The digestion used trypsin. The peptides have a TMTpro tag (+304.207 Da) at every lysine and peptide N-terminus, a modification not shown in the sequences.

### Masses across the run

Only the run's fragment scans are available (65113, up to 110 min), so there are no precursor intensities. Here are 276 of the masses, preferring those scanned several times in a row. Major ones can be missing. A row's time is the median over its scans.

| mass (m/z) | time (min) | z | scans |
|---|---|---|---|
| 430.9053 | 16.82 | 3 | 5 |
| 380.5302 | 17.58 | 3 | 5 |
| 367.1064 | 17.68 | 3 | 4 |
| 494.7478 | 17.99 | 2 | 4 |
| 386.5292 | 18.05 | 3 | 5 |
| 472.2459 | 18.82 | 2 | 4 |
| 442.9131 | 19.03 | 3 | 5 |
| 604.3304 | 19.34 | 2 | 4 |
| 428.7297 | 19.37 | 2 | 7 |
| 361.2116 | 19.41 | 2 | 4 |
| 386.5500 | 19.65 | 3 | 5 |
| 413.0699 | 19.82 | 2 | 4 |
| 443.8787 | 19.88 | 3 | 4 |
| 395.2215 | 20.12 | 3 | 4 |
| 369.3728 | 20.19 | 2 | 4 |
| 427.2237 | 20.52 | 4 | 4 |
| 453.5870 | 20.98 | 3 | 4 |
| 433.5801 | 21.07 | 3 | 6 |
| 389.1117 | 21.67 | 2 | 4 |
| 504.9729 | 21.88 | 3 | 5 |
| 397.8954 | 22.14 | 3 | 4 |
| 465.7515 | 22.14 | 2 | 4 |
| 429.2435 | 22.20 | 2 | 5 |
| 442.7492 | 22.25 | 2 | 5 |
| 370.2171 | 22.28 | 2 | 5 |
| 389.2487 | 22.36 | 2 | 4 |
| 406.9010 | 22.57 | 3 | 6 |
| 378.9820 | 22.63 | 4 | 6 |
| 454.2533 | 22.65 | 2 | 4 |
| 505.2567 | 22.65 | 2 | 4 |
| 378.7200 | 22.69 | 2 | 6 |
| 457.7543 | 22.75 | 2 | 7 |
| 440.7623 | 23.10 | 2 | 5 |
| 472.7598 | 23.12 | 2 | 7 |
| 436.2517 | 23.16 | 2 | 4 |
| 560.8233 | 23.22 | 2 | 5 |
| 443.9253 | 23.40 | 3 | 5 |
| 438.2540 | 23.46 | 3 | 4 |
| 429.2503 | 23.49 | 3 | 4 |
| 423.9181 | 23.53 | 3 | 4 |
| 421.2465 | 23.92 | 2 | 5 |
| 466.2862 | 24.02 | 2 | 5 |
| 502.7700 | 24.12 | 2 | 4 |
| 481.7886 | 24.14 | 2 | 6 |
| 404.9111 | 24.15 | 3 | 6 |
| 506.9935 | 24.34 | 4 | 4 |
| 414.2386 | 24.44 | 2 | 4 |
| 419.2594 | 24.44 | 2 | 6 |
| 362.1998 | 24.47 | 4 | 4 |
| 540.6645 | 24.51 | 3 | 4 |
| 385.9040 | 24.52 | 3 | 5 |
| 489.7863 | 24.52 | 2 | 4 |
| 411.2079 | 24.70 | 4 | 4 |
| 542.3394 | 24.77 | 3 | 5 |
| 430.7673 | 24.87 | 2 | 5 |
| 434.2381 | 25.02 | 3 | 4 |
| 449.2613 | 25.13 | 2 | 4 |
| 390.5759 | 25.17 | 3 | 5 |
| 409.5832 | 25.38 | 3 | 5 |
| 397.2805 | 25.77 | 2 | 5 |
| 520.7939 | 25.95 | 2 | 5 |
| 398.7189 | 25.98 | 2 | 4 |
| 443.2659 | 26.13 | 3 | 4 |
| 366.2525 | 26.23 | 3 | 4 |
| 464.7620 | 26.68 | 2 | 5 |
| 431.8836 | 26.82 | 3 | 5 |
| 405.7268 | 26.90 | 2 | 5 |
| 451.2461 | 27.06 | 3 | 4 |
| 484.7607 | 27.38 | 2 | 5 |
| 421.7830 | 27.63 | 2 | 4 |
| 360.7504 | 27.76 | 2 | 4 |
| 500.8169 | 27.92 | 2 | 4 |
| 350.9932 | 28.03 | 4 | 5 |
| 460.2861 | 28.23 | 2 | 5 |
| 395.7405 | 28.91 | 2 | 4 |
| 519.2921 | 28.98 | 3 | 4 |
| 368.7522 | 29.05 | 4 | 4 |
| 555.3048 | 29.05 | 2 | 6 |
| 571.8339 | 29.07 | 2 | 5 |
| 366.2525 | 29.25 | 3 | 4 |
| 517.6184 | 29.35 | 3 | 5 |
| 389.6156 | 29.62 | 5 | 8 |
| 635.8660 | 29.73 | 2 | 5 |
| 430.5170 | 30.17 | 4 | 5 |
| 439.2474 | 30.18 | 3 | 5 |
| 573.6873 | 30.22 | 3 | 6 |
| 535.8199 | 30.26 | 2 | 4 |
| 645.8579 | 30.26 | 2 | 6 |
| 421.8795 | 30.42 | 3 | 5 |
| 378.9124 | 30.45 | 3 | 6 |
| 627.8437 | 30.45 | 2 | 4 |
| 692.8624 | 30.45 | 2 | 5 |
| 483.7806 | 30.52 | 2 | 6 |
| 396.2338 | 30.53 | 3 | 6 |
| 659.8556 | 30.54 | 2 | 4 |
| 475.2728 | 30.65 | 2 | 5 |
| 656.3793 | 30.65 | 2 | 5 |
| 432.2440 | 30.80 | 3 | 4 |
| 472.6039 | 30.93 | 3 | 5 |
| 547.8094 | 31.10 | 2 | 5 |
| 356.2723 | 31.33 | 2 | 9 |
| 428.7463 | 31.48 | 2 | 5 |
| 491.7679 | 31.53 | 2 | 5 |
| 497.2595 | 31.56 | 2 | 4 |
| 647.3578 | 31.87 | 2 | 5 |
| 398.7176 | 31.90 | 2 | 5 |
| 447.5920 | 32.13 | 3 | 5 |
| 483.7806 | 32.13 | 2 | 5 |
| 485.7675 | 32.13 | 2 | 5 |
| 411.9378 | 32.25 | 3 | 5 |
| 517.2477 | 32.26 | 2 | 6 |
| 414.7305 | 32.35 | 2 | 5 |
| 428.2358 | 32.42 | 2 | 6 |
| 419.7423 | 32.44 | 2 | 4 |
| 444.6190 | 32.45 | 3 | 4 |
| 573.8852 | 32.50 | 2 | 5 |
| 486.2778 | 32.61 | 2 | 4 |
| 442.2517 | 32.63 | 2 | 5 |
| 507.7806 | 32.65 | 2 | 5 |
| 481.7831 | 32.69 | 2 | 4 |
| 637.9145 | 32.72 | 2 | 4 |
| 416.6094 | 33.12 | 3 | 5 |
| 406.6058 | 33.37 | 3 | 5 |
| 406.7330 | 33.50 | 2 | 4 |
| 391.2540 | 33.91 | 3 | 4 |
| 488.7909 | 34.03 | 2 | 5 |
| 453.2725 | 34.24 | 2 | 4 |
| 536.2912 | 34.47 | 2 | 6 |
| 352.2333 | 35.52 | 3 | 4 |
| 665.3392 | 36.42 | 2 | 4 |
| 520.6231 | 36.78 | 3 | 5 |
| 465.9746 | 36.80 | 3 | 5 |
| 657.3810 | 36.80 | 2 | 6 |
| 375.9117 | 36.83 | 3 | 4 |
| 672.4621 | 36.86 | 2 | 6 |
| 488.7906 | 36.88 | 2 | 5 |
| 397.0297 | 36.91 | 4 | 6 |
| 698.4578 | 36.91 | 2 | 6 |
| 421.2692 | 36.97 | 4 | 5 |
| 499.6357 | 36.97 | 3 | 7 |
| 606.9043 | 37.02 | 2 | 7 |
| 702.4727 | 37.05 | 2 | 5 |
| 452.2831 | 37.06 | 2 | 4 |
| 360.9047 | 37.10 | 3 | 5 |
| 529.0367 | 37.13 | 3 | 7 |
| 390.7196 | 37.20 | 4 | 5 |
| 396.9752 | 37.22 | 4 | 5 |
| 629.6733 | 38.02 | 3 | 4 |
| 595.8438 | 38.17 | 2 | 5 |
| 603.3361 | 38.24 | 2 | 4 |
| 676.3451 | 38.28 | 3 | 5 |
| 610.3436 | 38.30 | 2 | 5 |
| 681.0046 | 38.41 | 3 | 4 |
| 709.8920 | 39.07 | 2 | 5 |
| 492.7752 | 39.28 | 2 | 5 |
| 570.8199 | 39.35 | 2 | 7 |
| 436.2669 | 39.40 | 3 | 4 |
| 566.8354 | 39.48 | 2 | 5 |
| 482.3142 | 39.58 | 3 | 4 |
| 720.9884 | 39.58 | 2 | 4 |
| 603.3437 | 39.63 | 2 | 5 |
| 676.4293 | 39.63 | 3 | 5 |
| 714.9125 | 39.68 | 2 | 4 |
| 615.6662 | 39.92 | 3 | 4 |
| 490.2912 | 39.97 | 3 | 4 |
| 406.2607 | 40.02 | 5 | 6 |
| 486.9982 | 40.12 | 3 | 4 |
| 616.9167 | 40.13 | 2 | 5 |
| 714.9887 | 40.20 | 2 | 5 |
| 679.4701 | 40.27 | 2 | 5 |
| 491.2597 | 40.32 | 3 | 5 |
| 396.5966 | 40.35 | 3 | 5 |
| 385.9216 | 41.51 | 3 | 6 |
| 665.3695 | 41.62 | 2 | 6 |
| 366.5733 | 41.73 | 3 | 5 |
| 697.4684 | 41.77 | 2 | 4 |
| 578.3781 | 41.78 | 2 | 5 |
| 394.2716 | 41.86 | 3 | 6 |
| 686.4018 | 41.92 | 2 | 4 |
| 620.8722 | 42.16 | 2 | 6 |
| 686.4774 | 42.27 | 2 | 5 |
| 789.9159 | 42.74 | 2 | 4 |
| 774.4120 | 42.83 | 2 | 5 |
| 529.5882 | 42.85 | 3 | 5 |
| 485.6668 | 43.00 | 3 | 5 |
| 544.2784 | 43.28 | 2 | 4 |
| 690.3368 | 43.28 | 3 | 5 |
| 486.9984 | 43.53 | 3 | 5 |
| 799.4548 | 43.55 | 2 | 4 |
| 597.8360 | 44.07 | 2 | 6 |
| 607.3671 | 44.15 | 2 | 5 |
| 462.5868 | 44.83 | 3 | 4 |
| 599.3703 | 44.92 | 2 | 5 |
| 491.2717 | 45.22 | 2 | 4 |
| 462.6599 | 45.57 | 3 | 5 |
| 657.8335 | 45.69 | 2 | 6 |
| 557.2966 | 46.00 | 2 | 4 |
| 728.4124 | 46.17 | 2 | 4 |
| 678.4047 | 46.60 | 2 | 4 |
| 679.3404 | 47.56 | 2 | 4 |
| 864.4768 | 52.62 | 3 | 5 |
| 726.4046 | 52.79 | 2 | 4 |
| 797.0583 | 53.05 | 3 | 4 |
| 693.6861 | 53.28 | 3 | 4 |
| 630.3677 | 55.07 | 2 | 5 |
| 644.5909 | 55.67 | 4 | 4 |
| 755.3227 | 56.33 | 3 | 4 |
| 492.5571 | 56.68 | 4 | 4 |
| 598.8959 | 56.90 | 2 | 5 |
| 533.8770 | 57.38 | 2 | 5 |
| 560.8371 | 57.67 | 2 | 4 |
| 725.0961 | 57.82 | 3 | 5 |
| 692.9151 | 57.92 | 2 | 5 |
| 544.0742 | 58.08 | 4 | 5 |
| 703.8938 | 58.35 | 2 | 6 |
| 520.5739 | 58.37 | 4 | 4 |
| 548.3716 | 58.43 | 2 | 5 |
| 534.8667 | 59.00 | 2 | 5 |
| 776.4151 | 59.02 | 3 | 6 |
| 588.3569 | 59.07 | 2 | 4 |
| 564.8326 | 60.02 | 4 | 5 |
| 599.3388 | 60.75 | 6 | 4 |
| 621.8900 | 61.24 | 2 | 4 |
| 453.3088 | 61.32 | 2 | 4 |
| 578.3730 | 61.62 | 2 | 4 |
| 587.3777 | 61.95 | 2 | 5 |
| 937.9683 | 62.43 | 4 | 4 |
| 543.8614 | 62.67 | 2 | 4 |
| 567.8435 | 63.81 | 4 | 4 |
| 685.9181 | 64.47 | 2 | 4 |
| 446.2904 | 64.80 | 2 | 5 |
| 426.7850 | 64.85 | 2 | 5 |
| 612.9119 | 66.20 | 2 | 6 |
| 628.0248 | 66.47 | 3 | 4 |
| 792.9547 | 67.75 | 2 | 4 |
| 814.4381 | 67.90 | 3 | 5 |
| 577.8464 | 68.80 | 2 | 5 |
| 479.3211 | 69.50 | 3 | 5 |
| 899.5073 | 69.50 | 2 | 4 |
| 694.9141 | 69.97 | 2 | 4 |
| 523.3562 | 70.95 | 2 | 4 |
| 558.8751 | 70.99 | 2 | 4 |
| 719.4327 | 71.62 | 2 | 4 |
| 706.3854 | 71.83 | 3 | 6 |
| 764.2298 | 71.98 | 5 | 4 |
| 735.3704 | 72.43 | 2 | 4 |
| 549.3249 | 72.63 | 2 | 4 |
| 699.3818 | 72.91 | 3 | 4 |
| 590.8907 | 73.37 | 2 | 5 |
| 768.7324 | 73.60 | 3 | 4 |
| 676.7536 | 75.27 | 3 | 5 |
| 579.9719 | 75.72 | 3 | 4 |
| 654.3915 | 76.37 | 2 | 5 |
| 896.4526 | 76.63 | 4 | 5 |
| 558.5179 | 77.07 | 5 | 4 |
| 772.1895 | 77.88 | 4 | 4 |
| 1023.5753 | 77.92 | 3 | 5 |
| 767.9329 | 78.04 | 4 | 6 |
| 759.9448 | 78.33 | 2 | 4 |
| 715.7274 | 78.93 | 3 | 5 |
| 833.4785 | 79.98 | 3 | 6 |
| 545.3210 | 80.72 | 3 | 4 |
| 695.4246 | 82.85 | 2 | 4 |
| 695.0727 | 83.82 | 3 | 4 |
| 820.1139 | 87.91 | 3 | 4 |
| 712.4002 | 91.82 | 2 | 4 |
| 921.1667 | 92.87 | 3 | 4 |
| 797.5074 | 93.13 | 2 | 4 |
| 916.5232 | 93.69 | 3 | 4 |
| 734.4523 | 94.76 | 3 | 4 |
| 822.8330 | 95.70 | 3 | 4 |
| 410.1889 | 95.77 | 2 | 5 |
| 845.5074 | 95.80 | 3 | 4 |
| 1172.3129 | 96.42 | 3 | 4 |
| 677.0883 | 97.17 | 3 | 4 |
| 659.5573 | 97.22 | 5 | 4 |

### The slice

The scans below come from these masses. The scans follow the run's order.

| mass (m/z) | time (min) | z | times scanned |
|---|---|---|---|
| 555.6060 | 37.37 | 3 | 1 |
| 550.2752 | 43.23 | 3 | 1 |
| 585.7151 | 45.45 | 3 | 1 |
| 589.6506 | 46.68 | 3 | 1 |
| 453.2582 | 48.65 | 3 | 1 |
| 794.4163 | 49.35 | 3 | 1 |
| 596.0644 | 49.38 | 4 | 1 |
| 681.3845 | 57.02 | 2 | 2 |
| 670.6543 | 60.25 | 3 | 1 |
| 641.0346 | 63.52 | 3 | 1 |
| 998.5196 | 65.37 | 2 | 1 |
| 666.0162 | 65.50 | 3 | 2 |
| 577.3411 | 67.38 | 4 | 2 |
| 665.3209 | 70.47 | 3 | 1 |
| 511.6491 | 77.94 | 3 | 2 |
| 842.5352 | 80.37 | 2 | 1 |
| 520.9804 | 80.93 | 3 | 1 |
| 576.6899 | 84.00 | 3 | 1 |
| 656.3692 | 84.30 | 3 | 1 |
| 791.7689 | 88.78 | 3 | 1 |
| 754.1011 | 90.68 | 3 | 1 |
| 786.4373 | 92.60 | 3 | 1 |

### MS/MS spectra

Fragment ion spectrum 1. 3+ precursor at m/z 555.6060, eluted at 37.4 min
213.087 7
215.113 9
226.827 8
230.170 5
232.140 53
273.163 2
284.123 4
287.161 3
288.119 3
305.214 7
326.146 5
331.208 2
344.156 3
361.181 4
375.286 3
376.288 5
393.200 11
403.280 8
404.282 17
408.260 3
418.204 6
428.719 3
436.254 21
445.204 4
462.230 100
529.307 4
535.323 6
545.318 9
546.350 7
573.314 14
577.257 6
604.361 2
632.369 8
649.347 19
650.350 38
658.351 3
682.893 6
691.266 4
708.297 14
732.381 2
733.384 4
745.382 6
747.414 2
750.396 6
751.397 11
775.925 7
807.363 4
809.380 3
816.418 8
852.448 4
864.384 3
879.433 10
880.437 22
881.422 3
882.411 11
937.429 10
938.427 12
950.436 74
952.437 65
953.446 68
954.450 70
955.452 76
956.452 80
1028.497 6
Likeliest peptide: MHPDASEATM[Oxidation]VR (prob. 0.85)
Annotation: 809.38 y7, 436.25 b1, 573.31 b2, 287.16 b2++, 393.20 b4++, 428.72 b5++, 529.31 y5-CH4SO, 658.35 y6-CH4SO, 745.38 y7-CH4SO, 816.42 y8-CH4SO, 1028.50 y10-CH4SO, 408.26 a1, 545.32 a2, 305.21 tag ion
Likely interfering peptide: VMDTEGR (2+), giving 232.14 y2, 361.18 y3, 462.23 y4, 535.32 b2, 577.26 y5, 650.35 b3, 708.30 y6, 751.40 b4, 880.44 b5

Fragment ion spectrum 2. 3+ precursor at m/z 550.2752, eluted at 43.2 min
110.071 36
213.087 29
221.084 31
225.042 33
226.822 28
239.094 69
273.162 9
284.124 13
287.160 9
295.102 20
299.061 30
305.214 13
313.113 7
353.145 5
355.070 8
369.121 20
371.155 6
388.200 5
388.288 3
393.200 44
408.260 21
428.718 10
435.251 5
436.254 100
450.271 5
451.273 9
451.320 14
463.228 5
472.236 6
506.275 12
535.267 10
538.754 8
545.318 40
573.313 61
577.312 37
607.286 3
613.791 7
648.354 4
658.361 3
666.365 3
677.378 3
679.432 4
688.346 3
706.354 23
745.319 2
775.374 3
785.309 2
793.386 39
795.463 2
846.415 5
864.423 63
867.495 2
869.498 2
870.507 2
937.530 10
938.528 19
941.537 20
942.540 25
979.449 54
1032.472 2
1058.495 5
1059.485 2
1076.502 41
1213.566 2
Relative to scan 1, the neutral mass is about 15.99 Da lighter. Recurring here: that scan's b1, b2, b2++, b4++ and b5++. Shifted by that mass: that scan's y7 to 793.39.
Likeliest peptide: MHPDASEATMVR (prob. 0.99)
Annotation: 506.28 y4, 577.31 y5, 706.35 y6, 793.39 y7, 864.42 y8, 979.45 y9, 1076.50 y10, 538.75 y10++, 1213.57 y11, 607.29 y11++, 436.25 b1, 573.31 b2, 287.16 b2++, 393.20 b4++, 428.72 b5++, 472.24 b6++, 388.20 y3-NH3, 688.35 y6-H2O, 775.37 y7-H2O, 846.42 y8-H2O, 1058.50 y10-H2O, 1059.49 y10-NH3, 463.23 b6-H2O++, 613.79 b9-H2O++, 408.26 a1, 545.32 a2, 213.09 int(PD), 284.12 int(PDA), 371.16 int(PDAS), 110.07 immonium H, 305.21 tag ion

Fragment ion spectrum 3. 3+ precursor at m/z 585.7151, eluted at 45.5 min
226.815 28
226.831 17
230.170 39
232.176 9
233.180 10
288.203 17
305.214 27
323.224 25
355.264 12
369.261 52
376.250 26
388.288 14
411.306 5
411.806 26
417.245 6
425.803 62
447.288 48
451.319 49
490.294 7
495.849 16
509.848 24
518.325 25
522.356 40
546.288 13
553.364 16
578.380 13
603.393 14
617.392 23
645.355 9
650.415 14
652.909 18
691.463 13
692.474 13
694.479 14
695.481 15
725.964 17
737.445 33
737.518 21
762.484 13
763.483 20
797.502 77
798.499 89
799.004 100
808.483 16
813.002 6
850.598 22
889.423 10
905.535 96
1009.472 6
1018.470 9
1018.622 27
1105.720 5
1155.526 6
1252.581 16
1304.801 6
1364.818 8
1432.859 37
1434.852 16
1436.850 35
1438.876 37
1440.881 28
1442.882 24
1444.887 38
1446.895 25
Likeliest peptide: KLPASQAK (prob. 0.99)
Annotation: 451.32 y1, 522.36 y2, 650.42 y3, 737.45 y4, 808.48 y5, 905.54 y6, 1018.62 y7, 737.52 b1, 369.26 b1++, 850.60 b2, 425.80 b2++, 509.85 b4++, 1105.72 b5, 553.36 b5++, 617.39 b6++, 652.91 b7++, 305.21 tag ion

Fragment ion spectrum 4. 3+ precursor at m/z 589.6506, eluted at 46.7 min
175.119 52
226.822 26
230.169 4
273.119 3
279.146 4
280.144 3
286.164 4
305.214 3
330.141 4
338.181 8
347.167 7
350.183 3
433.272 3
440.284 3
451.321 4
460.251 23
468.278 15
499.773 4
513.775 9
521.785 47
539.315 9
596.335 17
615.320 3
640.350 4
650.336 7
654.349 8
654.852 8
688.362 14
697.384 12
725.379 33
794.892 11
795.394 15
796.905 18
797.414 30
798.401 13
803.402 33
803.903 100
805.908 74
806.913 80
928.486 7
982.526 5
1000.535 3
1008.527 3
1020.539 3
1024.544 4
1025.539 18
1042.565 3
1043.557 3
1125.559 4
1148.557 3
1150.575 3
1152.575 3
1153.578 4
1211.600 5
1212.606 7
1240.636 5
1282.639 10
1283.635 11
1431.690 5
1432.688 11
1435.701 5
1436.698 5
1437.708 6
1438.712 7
Likeliest peptide: YAGEPTRVEIGDR (prob. 0.99)
Annotation: 175.12 y1, 347.17 y3, 460.25 y4, 688.36 y6, 1042.57 y9, 521.79 y9++, 650.34 y12++, 468.28 b1, 539.32 b2, 596.34 b3, 725.38 b4, 654.35 b9++, 273.12 y2-NH3, 330.14 y3-NH3, 928.49 y8-NH3, 1024.54 y9-H2O, 1025.54 y9-NH3, 1211.60 y11-NH3, 1282.64 y12-NH3, 440.28 a1, 697.38 a4, 305.21 tag ion, 654.85 b9++ iso1, 1212.61 y11-NH3 iso1, 1283.64 y12-NH3 iso1

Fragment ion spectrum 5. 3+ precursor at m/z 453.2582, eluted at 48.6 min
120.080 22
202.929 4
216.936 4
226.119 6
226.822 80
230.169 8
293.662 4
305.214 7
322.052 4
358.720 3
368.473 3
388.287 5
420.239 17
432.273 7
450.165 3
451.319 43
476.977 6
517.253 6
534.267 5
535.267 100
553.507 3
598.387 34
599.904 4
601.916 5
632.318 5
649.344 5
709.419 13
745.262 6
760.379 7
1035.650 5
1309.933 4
Likeliest peptide: no confident match

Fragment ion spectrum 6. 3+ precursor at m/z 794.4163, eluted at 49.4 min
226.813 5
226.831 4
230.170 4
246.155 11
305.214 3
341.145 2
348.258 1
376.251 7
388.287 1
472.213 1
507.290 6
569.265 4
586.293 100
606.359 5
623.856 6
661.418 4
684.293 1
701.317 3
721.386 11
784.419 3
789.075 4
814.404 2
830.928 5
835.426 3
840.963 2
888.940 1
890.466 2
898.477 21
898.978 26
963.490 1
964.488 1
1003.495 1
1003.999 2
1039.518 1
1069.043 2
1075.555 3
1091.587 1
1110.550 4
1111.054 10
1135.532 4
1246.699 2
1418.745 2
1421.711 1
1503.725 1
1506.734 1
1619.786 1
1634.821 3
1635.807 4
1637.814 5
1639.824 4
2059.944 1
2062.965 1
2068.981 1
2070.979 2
Likeliest peptide: AMVDNQGDKIDPNEAR (prob. 0.99)
Annotation: 246.16 y2, 586.29 y5, 701.32 y6, 814.40 y7, 1246.70 y8, 623.86 y8++, 1418.75 y10, 830.93 y12++, 1003.50 y15++, 376.25 b1, 507.29 b2, 606.36 b3, 721.39 b4, 835.43 b5, 963.49 b6, 1135.53 b8, 784.42 b9++, 840.96 b10++, 898.48 b11++, 472.21 y4-NH3, 569.27 y5-NH3, 684.29 y6-NH3, 348.26 a1, 341.15 int(PNE), 661.42 int(DKI), 305.21 tag ion, 898.98 b11++ iso1, 964.49 b6 iso1, 1004.00 y15++ iso1

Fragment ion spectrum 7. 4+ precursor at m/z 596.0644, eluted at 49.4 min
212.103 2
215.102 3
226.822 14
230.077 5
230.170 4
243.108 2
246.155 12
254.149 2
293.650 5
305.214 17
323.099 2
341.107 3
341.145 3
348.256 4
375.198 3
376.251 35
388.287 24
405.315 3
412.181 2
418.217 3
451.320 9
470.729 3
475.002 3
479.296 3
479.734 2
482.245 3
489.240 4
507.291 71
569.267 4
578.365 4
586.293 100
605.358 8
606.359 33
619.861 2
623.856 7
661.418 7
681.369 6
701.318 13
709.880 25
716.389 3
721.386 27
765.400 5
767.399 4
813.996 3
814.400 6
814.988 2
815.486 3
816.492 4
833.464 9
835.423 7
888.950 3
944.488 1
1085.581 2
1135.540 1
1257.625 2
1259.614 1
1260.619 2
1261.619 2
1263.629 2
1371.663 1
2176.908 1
The same neutral mass as scan 6, at another charge and at about the same time. Recurring here: scan 6's b4, b5, b8, y2, y5, y6, y7 and y8++.
Likeliest peptide: AMVDNQGDKIDPNEAR (prob. 0.99)
Annotation: 246.16 y2, 375.20 y3, 489.24 y4, 586.29 y5, 293.65 y5++, 701.32 y6, 814.40 y7, 623.86 y8++, 681.37 y9++, 709.88 y10++, 376.25 b1, 507.29 b2, 606.36 b3, 721.39 b4, 835.42 b5, 1135.54 b8, 569.27 y5-NH3, 765.40 y11-NH3++, 348.26 a1, 479.30 a2, 578.37 a3, 212.10 int(PN), 215.10 int(VD), 230.08 int(DN), 243.11 int(NQ), 341.15 int(PNE), 412.18 int(PNEA), 605.36 int(GDK), 661.42 int(DKI), 305.21 tag ion

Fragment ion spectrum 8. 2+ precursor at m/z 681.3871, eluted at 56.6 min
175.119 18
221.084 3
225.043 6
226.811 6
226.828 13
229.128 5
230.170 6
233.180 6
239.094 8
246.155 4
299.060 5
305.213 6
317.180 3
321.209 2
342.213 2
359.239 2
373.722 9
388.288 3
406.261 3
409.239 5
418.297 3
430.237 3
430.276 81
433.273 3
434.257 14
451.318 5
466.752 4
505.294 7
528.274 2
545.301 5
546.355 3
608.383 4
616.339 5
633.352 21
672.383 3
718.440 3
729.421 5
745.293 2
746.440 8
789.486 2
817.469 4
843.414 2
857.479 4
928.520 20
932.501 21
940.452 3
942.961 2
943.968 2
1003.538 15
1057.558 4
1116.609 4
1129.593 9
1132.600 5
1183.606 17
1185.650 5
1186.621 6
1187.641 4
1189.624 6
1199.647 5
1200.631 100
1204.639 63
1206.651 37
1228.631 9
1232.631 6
Likeliest peptide: EAQLADAIAR (prob. 0.99)
Annotation: 175.12 y1, 246.16 y2, 359.24 y3, 430.28 y4, 545.30 y5, 616.34 y6, 729.42 y7, 857.48 y8, 928.52 y9, 434.26 b1, 505.29 b2, 633.35 b3, 746.44 b4, 817.47 b5, 932.50 b6, 1003.54 b7, 1116.61 b8, 1187.64 b9, 229.13 y2-NH3, 342.21 y3-NH3, 528.27 y5-NH3, 406.26 a1, 718.44 a4, 672.38 prec-H2O++, 305.21 tag ion

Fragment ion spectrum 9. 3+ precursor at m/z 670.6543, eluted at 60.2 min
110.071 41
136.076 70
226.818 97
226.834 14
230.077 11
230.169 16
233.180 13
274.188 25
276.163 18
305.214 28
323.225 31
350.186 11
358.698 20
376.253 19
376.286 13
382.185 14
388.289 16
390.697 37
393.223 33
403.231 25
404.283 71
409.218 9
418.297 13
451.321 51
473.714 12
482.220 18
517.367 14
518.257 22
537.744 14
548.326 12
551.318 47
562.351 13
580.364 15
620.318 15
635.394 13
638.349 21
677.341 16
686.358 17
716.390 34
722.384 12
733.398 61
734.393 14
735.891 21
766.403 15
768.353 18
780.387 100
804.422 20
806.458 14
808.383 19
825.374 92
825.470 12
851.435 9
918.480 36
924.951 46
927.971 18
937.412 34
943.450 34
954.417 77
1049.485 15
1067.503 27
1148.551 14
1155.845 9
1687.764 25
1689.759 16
Likeliest peptide: VM[Oxidation]NDYLEGSYDEVR (prob. 0.99)
Annotation: 274.19 y2, 403.23 y3, 518.26 y4, 768.35 y6, 825.37 y7, 954.42 y8, 1067.50 y9, 404.28 b1, 551.32 b2, 780.39 b4, 943.45 b5, 1049.49 y9-H2O, 716.39 b4-CH4SO, 376.29 a1, 136.08 immonium Y, 305.21 tag ion

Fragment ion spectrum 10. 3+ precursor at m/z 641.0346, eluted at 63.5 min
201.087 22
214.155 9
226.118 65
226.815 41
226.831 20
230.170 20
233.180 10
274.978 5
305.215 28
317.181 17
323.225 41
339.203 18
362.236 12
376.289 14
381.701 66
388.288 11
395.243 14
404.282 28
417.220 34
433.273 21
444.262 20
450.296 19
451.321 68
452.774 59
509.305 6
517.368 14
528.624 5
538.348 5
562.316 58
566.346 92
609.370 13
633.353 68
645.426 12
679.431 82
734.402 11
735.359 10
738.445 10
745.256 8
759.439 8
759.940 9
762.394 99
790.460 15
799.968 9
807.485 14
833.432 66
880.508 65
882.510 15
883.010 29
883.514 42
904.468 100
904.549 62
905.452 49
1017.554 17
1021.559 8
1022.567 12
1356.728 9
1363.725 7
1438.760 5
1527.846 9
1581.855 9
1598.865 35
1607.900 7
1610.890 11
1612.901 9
Likeliest peptide: GAEAEAAIPQIDK (prob. 0.99)
Annotation: 451.32 y1, 566.35 y2, 679.43 y3, 807.49 y4, 904.55 y5, 452.77 y5++, 362.24 b1, 433.27 b2, 562.32 b3, 633.35 b4, 762.39 b5, 833.43 b6, 904.47 b7, 1017.55 b8, 790.46 y4-NH3, 395.24 y4-H2O++, 444.26 y5-NH3++, 734.40 a5, 201.09 int(AE), 226.12 int(PQ), 339.20 int(IPQ), 305.22 tag ion

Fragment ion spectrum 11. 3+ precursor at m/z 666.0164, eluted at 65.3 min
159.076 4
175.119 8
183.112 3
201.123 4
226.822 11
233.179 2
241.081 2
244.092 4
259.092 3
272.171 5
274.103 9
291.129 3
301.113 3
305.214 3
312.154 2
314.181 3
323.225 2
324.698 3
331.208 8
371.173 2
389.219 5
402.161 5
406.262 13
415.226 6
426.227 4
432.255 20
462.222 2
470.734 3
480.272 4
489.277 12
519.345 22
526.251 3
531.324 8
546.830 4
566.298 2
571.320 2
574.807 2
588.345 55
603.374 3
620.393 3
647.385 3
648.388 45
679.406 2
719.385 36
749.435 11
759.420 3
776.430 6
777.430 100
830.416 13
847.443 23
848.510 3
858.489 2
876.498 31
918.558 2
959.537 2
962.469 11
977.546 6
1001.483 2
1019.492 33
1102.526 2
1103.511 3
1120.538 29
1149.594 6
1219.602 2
Likeliest peptide: TLEEVTGDQMGVTGVR (prob. 0.99)
Annotation: 175.12 y1, 331.21 y3, 432.26 y4, 531.32 y5, 588.35 y6, 719.39 y7, 847.44 y8, 962.47 y9, 1019.49 y10, 1120.54 y11, 1219.60 y12, 406.26 b1, 519.35 b2, 648.39 b3, 777.43 b4, 876.50 b5, 977.55 b6, 1149.59 b8, 314.18 y3-NH3, 415.23 y4-NH3, 571.32 y6-NH3, 830.42 y8-NH3, 1001.48 y10-H2O, 1102.53 y11-H2O, 1103.51 y11-NH3, 759.42 b4-H2O, 858.49 b5-H2O, 959.54 b6-H2O, 620.39 a3, 749.44 a4, 159.08 int(TG), 183.11 int(VT-H2O), 201.12 int(VT), 241.08 int(EE-H2O), 244.09 int(DQ), 259.09 int(EE), 274.10 int(TGD), 301.11 int(GDQ), 402.16 int(TGDQ), 305.21 tag ion

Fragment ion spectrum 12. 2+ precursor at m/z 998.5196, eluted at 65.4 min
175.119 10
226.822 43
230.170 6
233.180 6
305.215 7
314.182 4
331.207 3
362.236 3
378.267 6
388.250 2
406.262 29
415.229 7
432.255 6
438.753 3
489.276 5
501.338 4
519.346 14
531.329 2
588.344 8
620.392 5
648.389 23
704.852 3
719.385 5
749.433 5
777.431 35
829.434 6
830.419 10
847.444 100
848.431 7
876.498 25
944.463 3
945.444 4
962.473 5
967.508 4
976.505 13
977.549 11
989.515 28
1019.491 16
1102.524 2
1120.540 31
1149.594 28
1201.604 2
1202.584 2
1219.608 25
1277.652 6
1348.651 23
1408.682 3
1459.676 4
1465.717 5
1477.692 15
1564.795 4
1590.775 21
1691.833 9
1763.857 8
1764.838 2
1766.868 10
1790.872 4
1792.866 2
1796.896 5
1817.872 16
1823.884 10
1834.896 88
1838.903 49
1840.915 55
The same neutral mass as scan 11, in a different charge state and at about the same time. Shared peaks include that scan's y5, y6, y7, y8, y9, y10, y11 and y12.
Likeliest peptide: TLEEVTGDQMGVTGVR (prob. 0.99)
Annotation: 175.12 y1, 331.21 y3, 432.26 y4, 531.33 y5, 588.34 y6, 719.39 y7, 847.44 y8, 962.47 y9, 1019.49 y10, 1120.54 y11, 1219.61 y12, 1348.65 y13, 1477.69 y14, 1590.78 y15, 406.26 b1, 519.35 b2, 648.39 b3, 777.43 b4, 876.50 b5, 977.55 b6, 1149.59 b8, 1277.65 b9, 1408.68 b10, 1465.72 b11, 1564.80 b12, 314.18 y3-NH3, 415.23 y4-NH3, 829.43 y8-H2O, 830.42 y8-NH3, 944.46 y9-H2O, 945.44 y9-NH3, 1102.52 y11-H2O, 1201.60 y12-H2O, 1202.58 y12-NH3, 1459.68 y14-H2O, 501.34 b2-H2O, 378.27 a1, 620.39 a3, 749.43 a4, 989.52 prec-H2O++, 305.22 tag ion

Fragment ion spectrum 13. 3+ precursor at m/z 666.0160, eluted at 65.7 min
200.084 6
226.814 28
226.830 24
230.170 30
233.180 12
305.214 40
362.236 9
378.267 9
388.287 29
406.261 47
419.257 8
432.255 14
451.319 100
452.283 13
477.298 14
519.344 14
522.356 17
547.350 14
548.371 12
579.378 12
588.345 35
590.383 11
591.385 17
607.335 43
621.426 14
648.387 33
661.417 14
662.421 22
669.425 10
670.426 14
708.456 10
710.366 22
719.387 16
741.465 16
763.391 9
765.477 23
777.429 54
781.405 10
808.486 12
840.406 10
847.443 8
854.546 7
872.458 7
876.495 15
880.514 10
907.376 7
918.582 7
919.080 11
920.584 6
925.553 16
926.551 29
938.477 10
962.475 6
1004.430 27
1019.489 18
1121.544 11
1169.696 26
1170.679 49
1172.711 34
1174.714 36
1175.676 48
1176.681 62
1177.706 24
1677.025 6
The same precursor as scan 11 and at about the same time. Shared peaks include scan 11's b4, b5, y4, y6, y7, y8, y9 and y10.
Likeliest peptide: TLEEVTGDQMGVTGVR (prob. 0.99)
Annotation: 432.26 y4, 588.35 y6, 719.39 y7, 847.44 y8, 962.48 y9, 1019.49 y10, 406.26 b1, 519.34 b2, 648.39 b3, 777.43 b4, 876.50 b5, 378.27 a1, 305.21 tag ion

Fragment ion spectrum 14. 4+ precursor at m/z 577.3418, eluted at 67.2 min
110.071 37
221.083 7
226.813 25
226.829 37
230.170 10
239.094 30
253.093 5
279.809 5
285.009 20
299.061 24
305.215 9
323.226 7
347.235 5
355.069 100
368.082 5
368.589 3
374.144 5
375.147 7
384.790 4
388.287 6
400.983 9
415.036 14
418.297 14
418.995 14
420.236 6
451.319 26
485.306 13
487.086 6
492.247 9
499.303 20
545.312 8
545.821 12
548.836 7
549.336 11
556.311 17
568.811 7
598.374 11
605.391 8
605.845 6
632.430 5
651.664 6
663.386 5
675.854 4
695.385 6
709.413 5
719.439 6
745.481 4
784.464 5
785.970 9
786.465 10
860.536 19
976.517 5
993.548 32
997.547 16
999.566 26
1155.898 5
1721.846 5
Likeliest peptide: LLTLDHVVPASHNGPK (prob. 0.99)
Annotation: 451.32 y1, 605.39 y3, 719.44 y4, 556.31 y8++, 605.85 y9++, 418.30 b1, 632.43 b3, 860.54 b5, 499.30 b6++, 548.84 b7++, 598.37 b8++, 420.24 y5-NH3++, 110.07 immonium H, 305.22 tag ion

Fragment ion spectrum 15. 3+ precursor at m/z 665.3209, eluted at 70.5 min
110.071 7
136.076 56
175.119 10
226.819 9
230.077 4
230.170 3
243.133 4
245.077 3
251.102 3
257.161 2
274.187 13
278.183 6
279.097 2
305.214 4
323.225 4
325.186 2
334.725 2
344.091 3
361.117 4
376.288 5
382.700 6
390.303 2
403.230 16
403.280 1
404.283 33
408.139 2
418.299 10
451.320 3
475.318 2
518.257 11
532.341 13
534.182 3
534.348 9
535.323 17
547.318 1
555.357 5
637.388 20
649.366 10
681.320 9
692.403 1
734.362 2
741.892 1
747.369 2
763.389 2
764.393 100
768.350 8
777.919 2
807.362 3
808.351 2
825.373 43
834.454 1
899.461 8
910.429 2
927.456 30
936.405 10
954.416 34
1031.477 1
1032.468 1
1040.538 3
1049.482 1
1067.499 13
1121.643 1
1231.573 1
Compared with scan 9, the neutral mass is about 16.00 Da lighter. Shared peaks include scan 9's b1, y2, y3, y4, y6, y7, y8 and y9. Shifted by that mass: scan 9's b2 to 535.32, b4 to 764.39, b5 to 927.46.
Likeliest peptide: VMNDYLEGSYDEVR (prob. 0.99)
Annotation: 175.12 y1, 274.19 y2, 403.23 y3, 518.26 y4, 681.32 y5, 768.35 y6, 825.37 y7, 954.42 y8, 1067.50 y9, 404.28 b1, 535.32 b2, 649.37 b3, 764.39 b4, 927.46 b5, 1040.54 b6, 257.16 y2-NH3, 807.36 y7-H2O, 808.35 y7-NH3, 936.41 y8-H2O, 1049.48 y9-H2O, 747.37 b4-NH3, 910.43 b5-NH3, 376.29 a1, 899.46 a5, 230.08 int(ND), 243.13 int(LE), 245.08 int(DE), 251.10 int(SY), 279.10 int(DY), 361.12 int(MND), 408.14 int(YDE), 136.08 immonium Y, 305.21 tag ion

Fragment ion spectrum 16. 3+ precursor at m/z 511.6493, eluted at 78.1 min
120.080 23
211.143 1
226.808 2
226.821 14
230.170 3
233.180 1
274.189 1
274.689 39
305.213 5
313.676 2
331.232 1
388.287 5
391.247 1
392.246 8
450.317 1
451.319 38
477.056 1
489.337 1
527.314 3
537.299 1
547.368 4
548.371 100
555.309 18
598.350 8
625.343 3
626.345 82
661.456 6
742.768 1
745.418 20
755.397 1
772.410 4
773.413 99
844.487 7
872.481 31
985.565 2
Likeliest peptide: SYAFVLPK (prob. 0.99)
Annotation: 451.32 y1, 548.37 y2, 274.69 y2++, 661.46 y3, 331.23 y3++, 392.25 b1, 555.31 b2, 626.35 b3, 773.41 b4, 872.48 b5, 985.57 b6, 537.30 b2-H2O, 755.40 b4-H2O, 527.31 a2, 598.35 a3, 745.42 a4, 844.49 a5, 211.14 int(LP), 120.08 immonium F, 305.21 tag ion

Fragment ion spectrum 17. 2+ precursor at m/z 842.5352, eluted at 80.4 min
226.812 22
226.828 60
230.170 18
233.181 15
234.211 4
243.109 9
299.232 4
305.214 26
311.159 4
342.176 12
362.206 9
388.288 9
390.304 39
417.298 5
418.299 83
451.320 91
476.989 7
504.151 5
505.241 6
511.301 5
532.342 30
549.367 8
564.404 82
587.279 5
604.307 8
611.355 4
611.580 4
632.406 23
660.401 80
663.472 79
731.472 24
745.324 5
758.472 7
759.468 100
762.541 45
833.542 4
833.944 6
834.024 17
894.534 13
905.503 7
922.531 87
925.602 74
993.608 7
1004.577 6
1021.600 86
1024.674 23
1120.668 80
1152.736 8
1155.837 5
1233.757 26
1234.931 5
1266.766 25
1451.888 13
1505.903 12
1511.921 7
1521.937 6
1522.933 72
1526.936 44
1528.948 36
Likeliest peptide: INQVYVVLK (prob. 0.99)
Annotation: 451.32 y1, 564.40 y2, 663.47 y3, 762.54 y4, 925.60 y5, 1024.67 y6, 1152.74 y7, 1266.77 y8, 418.30 b1, 532.34 b2, 660.40 b3, 759.47 b4, 922.53 b5, 1021.60 b6, 1120.67 b7, 1233.76 b8, 905.50 b5-NH3, 1004.58 b6-NH3, 390.30 a1, 632.41 a3, 731.47 a4, 894.53 a5, 993.61 a6, 834.02 prec-NH3++, 243.11 int(NQ), 342.18 int(NQV), 362.21 int(VYV), 505.24 int(NQVY), 305.21 tag ion

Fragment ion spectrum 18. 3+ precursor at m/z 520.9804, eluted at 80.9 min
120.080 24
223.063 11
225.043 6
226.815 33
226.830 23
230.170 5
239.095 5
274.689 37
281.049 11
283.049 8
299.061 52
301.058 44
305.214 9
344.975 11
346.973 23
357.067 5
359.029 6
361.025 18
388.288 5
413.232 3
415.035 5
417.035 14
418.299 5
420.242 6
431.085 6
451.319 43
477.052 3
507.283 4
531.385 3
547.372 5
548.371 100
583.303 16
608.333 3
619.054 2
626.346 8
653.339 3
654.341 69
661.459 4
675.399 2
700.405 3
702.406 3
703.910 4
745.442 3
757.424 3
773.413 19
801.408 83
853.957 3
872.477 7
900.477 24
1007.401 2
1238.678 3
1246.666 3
Against scan 16, this peptide measures about 27.99 Da heavier. Recurring here: scan 16's y1, y2, y2++ and y3. Shifted by that mass: that scan's b1 to 420.24, b2 to 583.30, b3 to 654.34, b4 to 801.41, b5 to 900.48.
Likeliest peptide: S[Formyl]YAFVLPK (prob. 0.90)
Annotation: 451.32 y1, 548.37 y2, 274.69 y2++, 661.46 y3, 420.24 b1, 583.30 b2, 654.34 b3, 801.41 b4, 900.48 b5, 626.35 a3, 773.41 a4, 872.48 a5, 120.08 immonium F, 305.21 tag ion

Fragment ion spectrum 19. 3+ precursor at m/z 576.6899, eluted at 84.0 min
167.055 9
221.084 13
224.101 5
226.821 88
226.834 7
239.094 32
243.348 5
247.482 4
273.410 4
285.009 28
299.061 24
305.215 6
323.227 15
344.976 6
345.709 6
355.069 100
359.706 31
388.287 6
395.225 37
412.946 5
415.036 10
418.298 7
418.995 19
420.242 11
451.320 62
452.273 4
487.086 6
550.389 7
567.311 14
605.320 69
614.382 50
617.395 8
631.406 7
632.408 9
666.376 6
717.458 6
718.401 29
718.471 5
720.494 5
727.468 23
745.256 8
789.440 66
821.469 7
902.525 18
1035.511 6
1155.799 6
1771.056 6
Likeliest peptide: S[Formyl]ANIALVLYK (prob. 0.90)
Annotation: 451.32 y1, 614.38 y2, 727.47 y3, 420.24 b1, 605.32 b3, 718.40 b4, 789.44 b5, 902.53 b6, 305.22 tag ion

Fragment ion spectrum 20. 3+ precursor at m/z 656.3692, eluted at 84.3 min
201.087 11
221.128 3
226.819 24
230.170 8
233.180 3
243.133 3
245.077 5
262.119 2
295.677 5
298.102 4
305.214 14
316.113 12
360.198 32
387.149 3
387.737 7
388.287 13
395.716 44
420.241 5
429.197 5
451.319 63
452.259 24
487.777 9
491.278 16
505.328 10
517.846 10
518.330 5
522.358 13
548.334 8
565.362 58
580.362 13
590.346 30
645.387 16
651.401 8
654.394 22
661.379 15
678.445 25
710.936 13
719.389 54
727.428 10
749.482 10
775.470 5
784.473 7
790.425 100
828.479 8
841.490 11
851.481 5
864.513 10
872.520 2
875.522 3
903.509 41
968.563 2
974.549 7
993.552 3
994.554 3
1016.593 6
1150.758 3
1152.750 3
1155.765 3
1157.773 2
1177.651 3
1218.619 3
Likeliest peptide: DAVEALAEDALNK (prob. 0.99)
Annotation: 451.32 y1, 565.36 y2, 678.45 y3, 749.48 y4, 864.51 y5, 993.55 y6, 420.24 b1, 491.28 b2, 590.35 b3, 719.39 b4, 790.43 b5, 903.51 b6, 974.55 b7, 1218.62 b9, 548.33 y2-NH3, 201.09 int(EA), 245.08 int(ED), 298.10 int(AED-H2O), 316.11 int(AED), 387.15 int(AEDA), 429.20 int(LAED), 305.21 tag ion, 994.55 y6 iso1

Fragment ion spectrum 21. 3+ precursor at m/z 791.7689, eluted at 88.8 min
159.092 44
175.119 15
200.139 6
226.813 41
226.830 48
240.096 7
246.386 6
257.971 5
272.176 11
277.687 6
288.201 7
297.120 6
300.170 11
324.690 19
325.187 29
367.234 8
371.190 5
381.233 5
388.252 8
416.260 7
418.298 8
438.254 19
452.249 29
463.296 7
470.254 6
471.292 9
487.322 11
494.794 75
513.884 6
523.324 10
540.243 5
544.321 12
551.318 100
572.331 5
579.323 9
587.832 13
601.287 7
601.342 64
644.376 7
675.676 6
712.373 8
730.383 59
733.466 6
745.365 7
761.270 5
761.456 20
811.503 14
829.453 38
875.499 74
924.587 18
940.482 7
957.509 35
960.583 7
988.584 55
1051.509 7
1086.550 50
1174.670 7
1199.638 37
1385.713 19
Likeliest peptide: M[Oxidation]VPLNIWLEQVEGQQLR (prob. 0.99)
Annotation: 175.12 y1, 288.20 y2, 416.26 y3, 544.32 y4, 601.34 y5, 730.38 y6, 829.45 y7, 957.51 y8, 1086.55 y9, 1199.64 y10, 1385.71 y11, 452.25 b1, 551.32 b2, 761.46 b4, 875.50 b5, 988.58 b6, 1174.67 b7, 712.37 y6-H2O, 940.48 y8-NH3, 470.25 y8-H2O++, 487.32 b2-CH4SO, 811.50 b5-CH4SO, 924.59 b6-CH4SO, 523.32 a2, 960.58 a6, 272.18 int(IW-CO), 300.17 int(IW), 325.19 int(PLN), 371.19 int(LEQ), 159.09 immonium W

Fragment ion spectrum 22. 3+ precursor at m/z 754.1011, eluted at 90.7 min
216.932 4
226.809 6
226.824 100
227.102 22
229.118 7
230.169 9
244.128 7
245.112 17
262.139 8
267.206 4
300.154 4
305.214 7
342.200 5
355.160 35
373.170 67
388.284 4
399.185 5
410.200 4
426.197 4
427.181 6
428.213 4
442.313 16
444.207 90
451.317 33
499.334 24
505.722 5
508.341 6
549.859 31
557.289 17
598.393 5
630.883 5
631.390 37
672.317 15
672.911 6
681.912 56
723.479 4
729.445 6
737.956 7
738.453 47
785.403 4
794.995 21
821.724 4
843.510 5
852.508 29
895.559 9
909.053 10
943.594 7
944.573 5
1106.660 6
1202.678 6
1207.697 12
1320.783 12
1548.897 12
Likeliest peptide: none found

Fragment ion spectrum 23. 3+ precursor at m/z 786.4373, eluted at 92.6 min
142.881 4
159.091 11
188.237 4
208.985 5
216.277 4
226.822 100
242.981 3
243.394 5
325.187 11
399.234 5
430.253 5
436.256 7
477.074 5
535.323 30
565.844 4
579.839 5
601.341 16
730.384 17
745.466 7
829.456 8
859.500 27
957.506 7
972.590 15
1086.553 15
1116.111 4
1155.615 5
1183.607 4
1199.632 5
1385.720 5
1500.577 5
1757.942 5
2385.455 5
Relative to scan 21, this peptide measures about 15.99 Da lighter. The peaks in common include that scan's y5, y6, y7, y8, y9, y10 and y11. Shifted by that mass: scan 21's b1 to 436.26, b2 to 535.32, b4 to 745.47, b5 to 859.50, b6 to 972.59.
Likeliest peptide: MVPLNIWLEQVEGQQLR (prob. 0.99)
Annotation: 601.34 y5, 730.38 y6, 829.46 y7, 957.51 y8, 1086.55 y9, 1199.63 y10, 1385.72 y11, 436.26 b1, 535.32 b2, 745.47 b4, 859.50 b5, 972.59 b6, 399.23 y3-NH3, 325.19 int(PLN), 159.09 immonium W

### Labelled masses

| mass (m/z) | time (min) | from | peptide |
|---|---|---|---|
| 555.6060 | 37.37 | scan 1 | MHPDASEATM[Oxidation]VR |
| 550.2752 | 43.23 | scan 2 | MHPDASEATMVR |
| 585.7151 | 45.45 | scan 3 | KLPASQAK |
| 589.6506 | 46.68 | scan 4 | YAGEPTRVEIGDR |
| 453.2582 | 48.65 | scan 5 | unlabelled |
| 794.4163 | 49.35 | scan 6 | AMVDNQGDKIDPNEAR |
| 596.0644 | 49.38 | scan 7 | AMVDNQGDKIDPNEAR |
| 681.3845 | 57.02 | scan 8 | EAQLADAIAR |
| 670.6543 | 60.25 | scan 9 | VM[Oxidation]NDYLEGSYDEVR |
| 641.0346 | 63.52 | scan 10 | GAEAEAAIPQIDK |
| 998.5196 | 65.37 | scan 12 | TLEEVTGDQMGVTGVR |
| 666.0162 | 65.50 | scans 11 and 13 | TLEEVTGDQMGVTGVR |
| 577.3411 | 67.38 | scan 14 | LLTLDHVVPASHNGPK |
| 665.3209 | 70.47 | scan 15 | VMNDYLEGSYDEVR |
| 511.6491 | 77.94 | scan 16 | SYAFVLPK |
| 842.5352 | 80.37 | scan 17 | INQVYVVLK |
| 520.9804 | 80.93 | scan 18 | S[Formyl]YAFVLPK |
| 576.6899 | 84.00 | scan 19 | S[Formyl]ANIALVLYK |
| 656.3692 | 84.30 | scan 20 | DAVEALAEDALNK |
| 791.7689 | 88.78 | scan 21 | M[Oxidation]VPLNIWLEQVEGQQLR |
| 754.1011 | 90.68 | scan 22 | unlabelled |
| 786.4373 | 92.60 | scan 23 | MVPLNIWLEQVEGQQLR |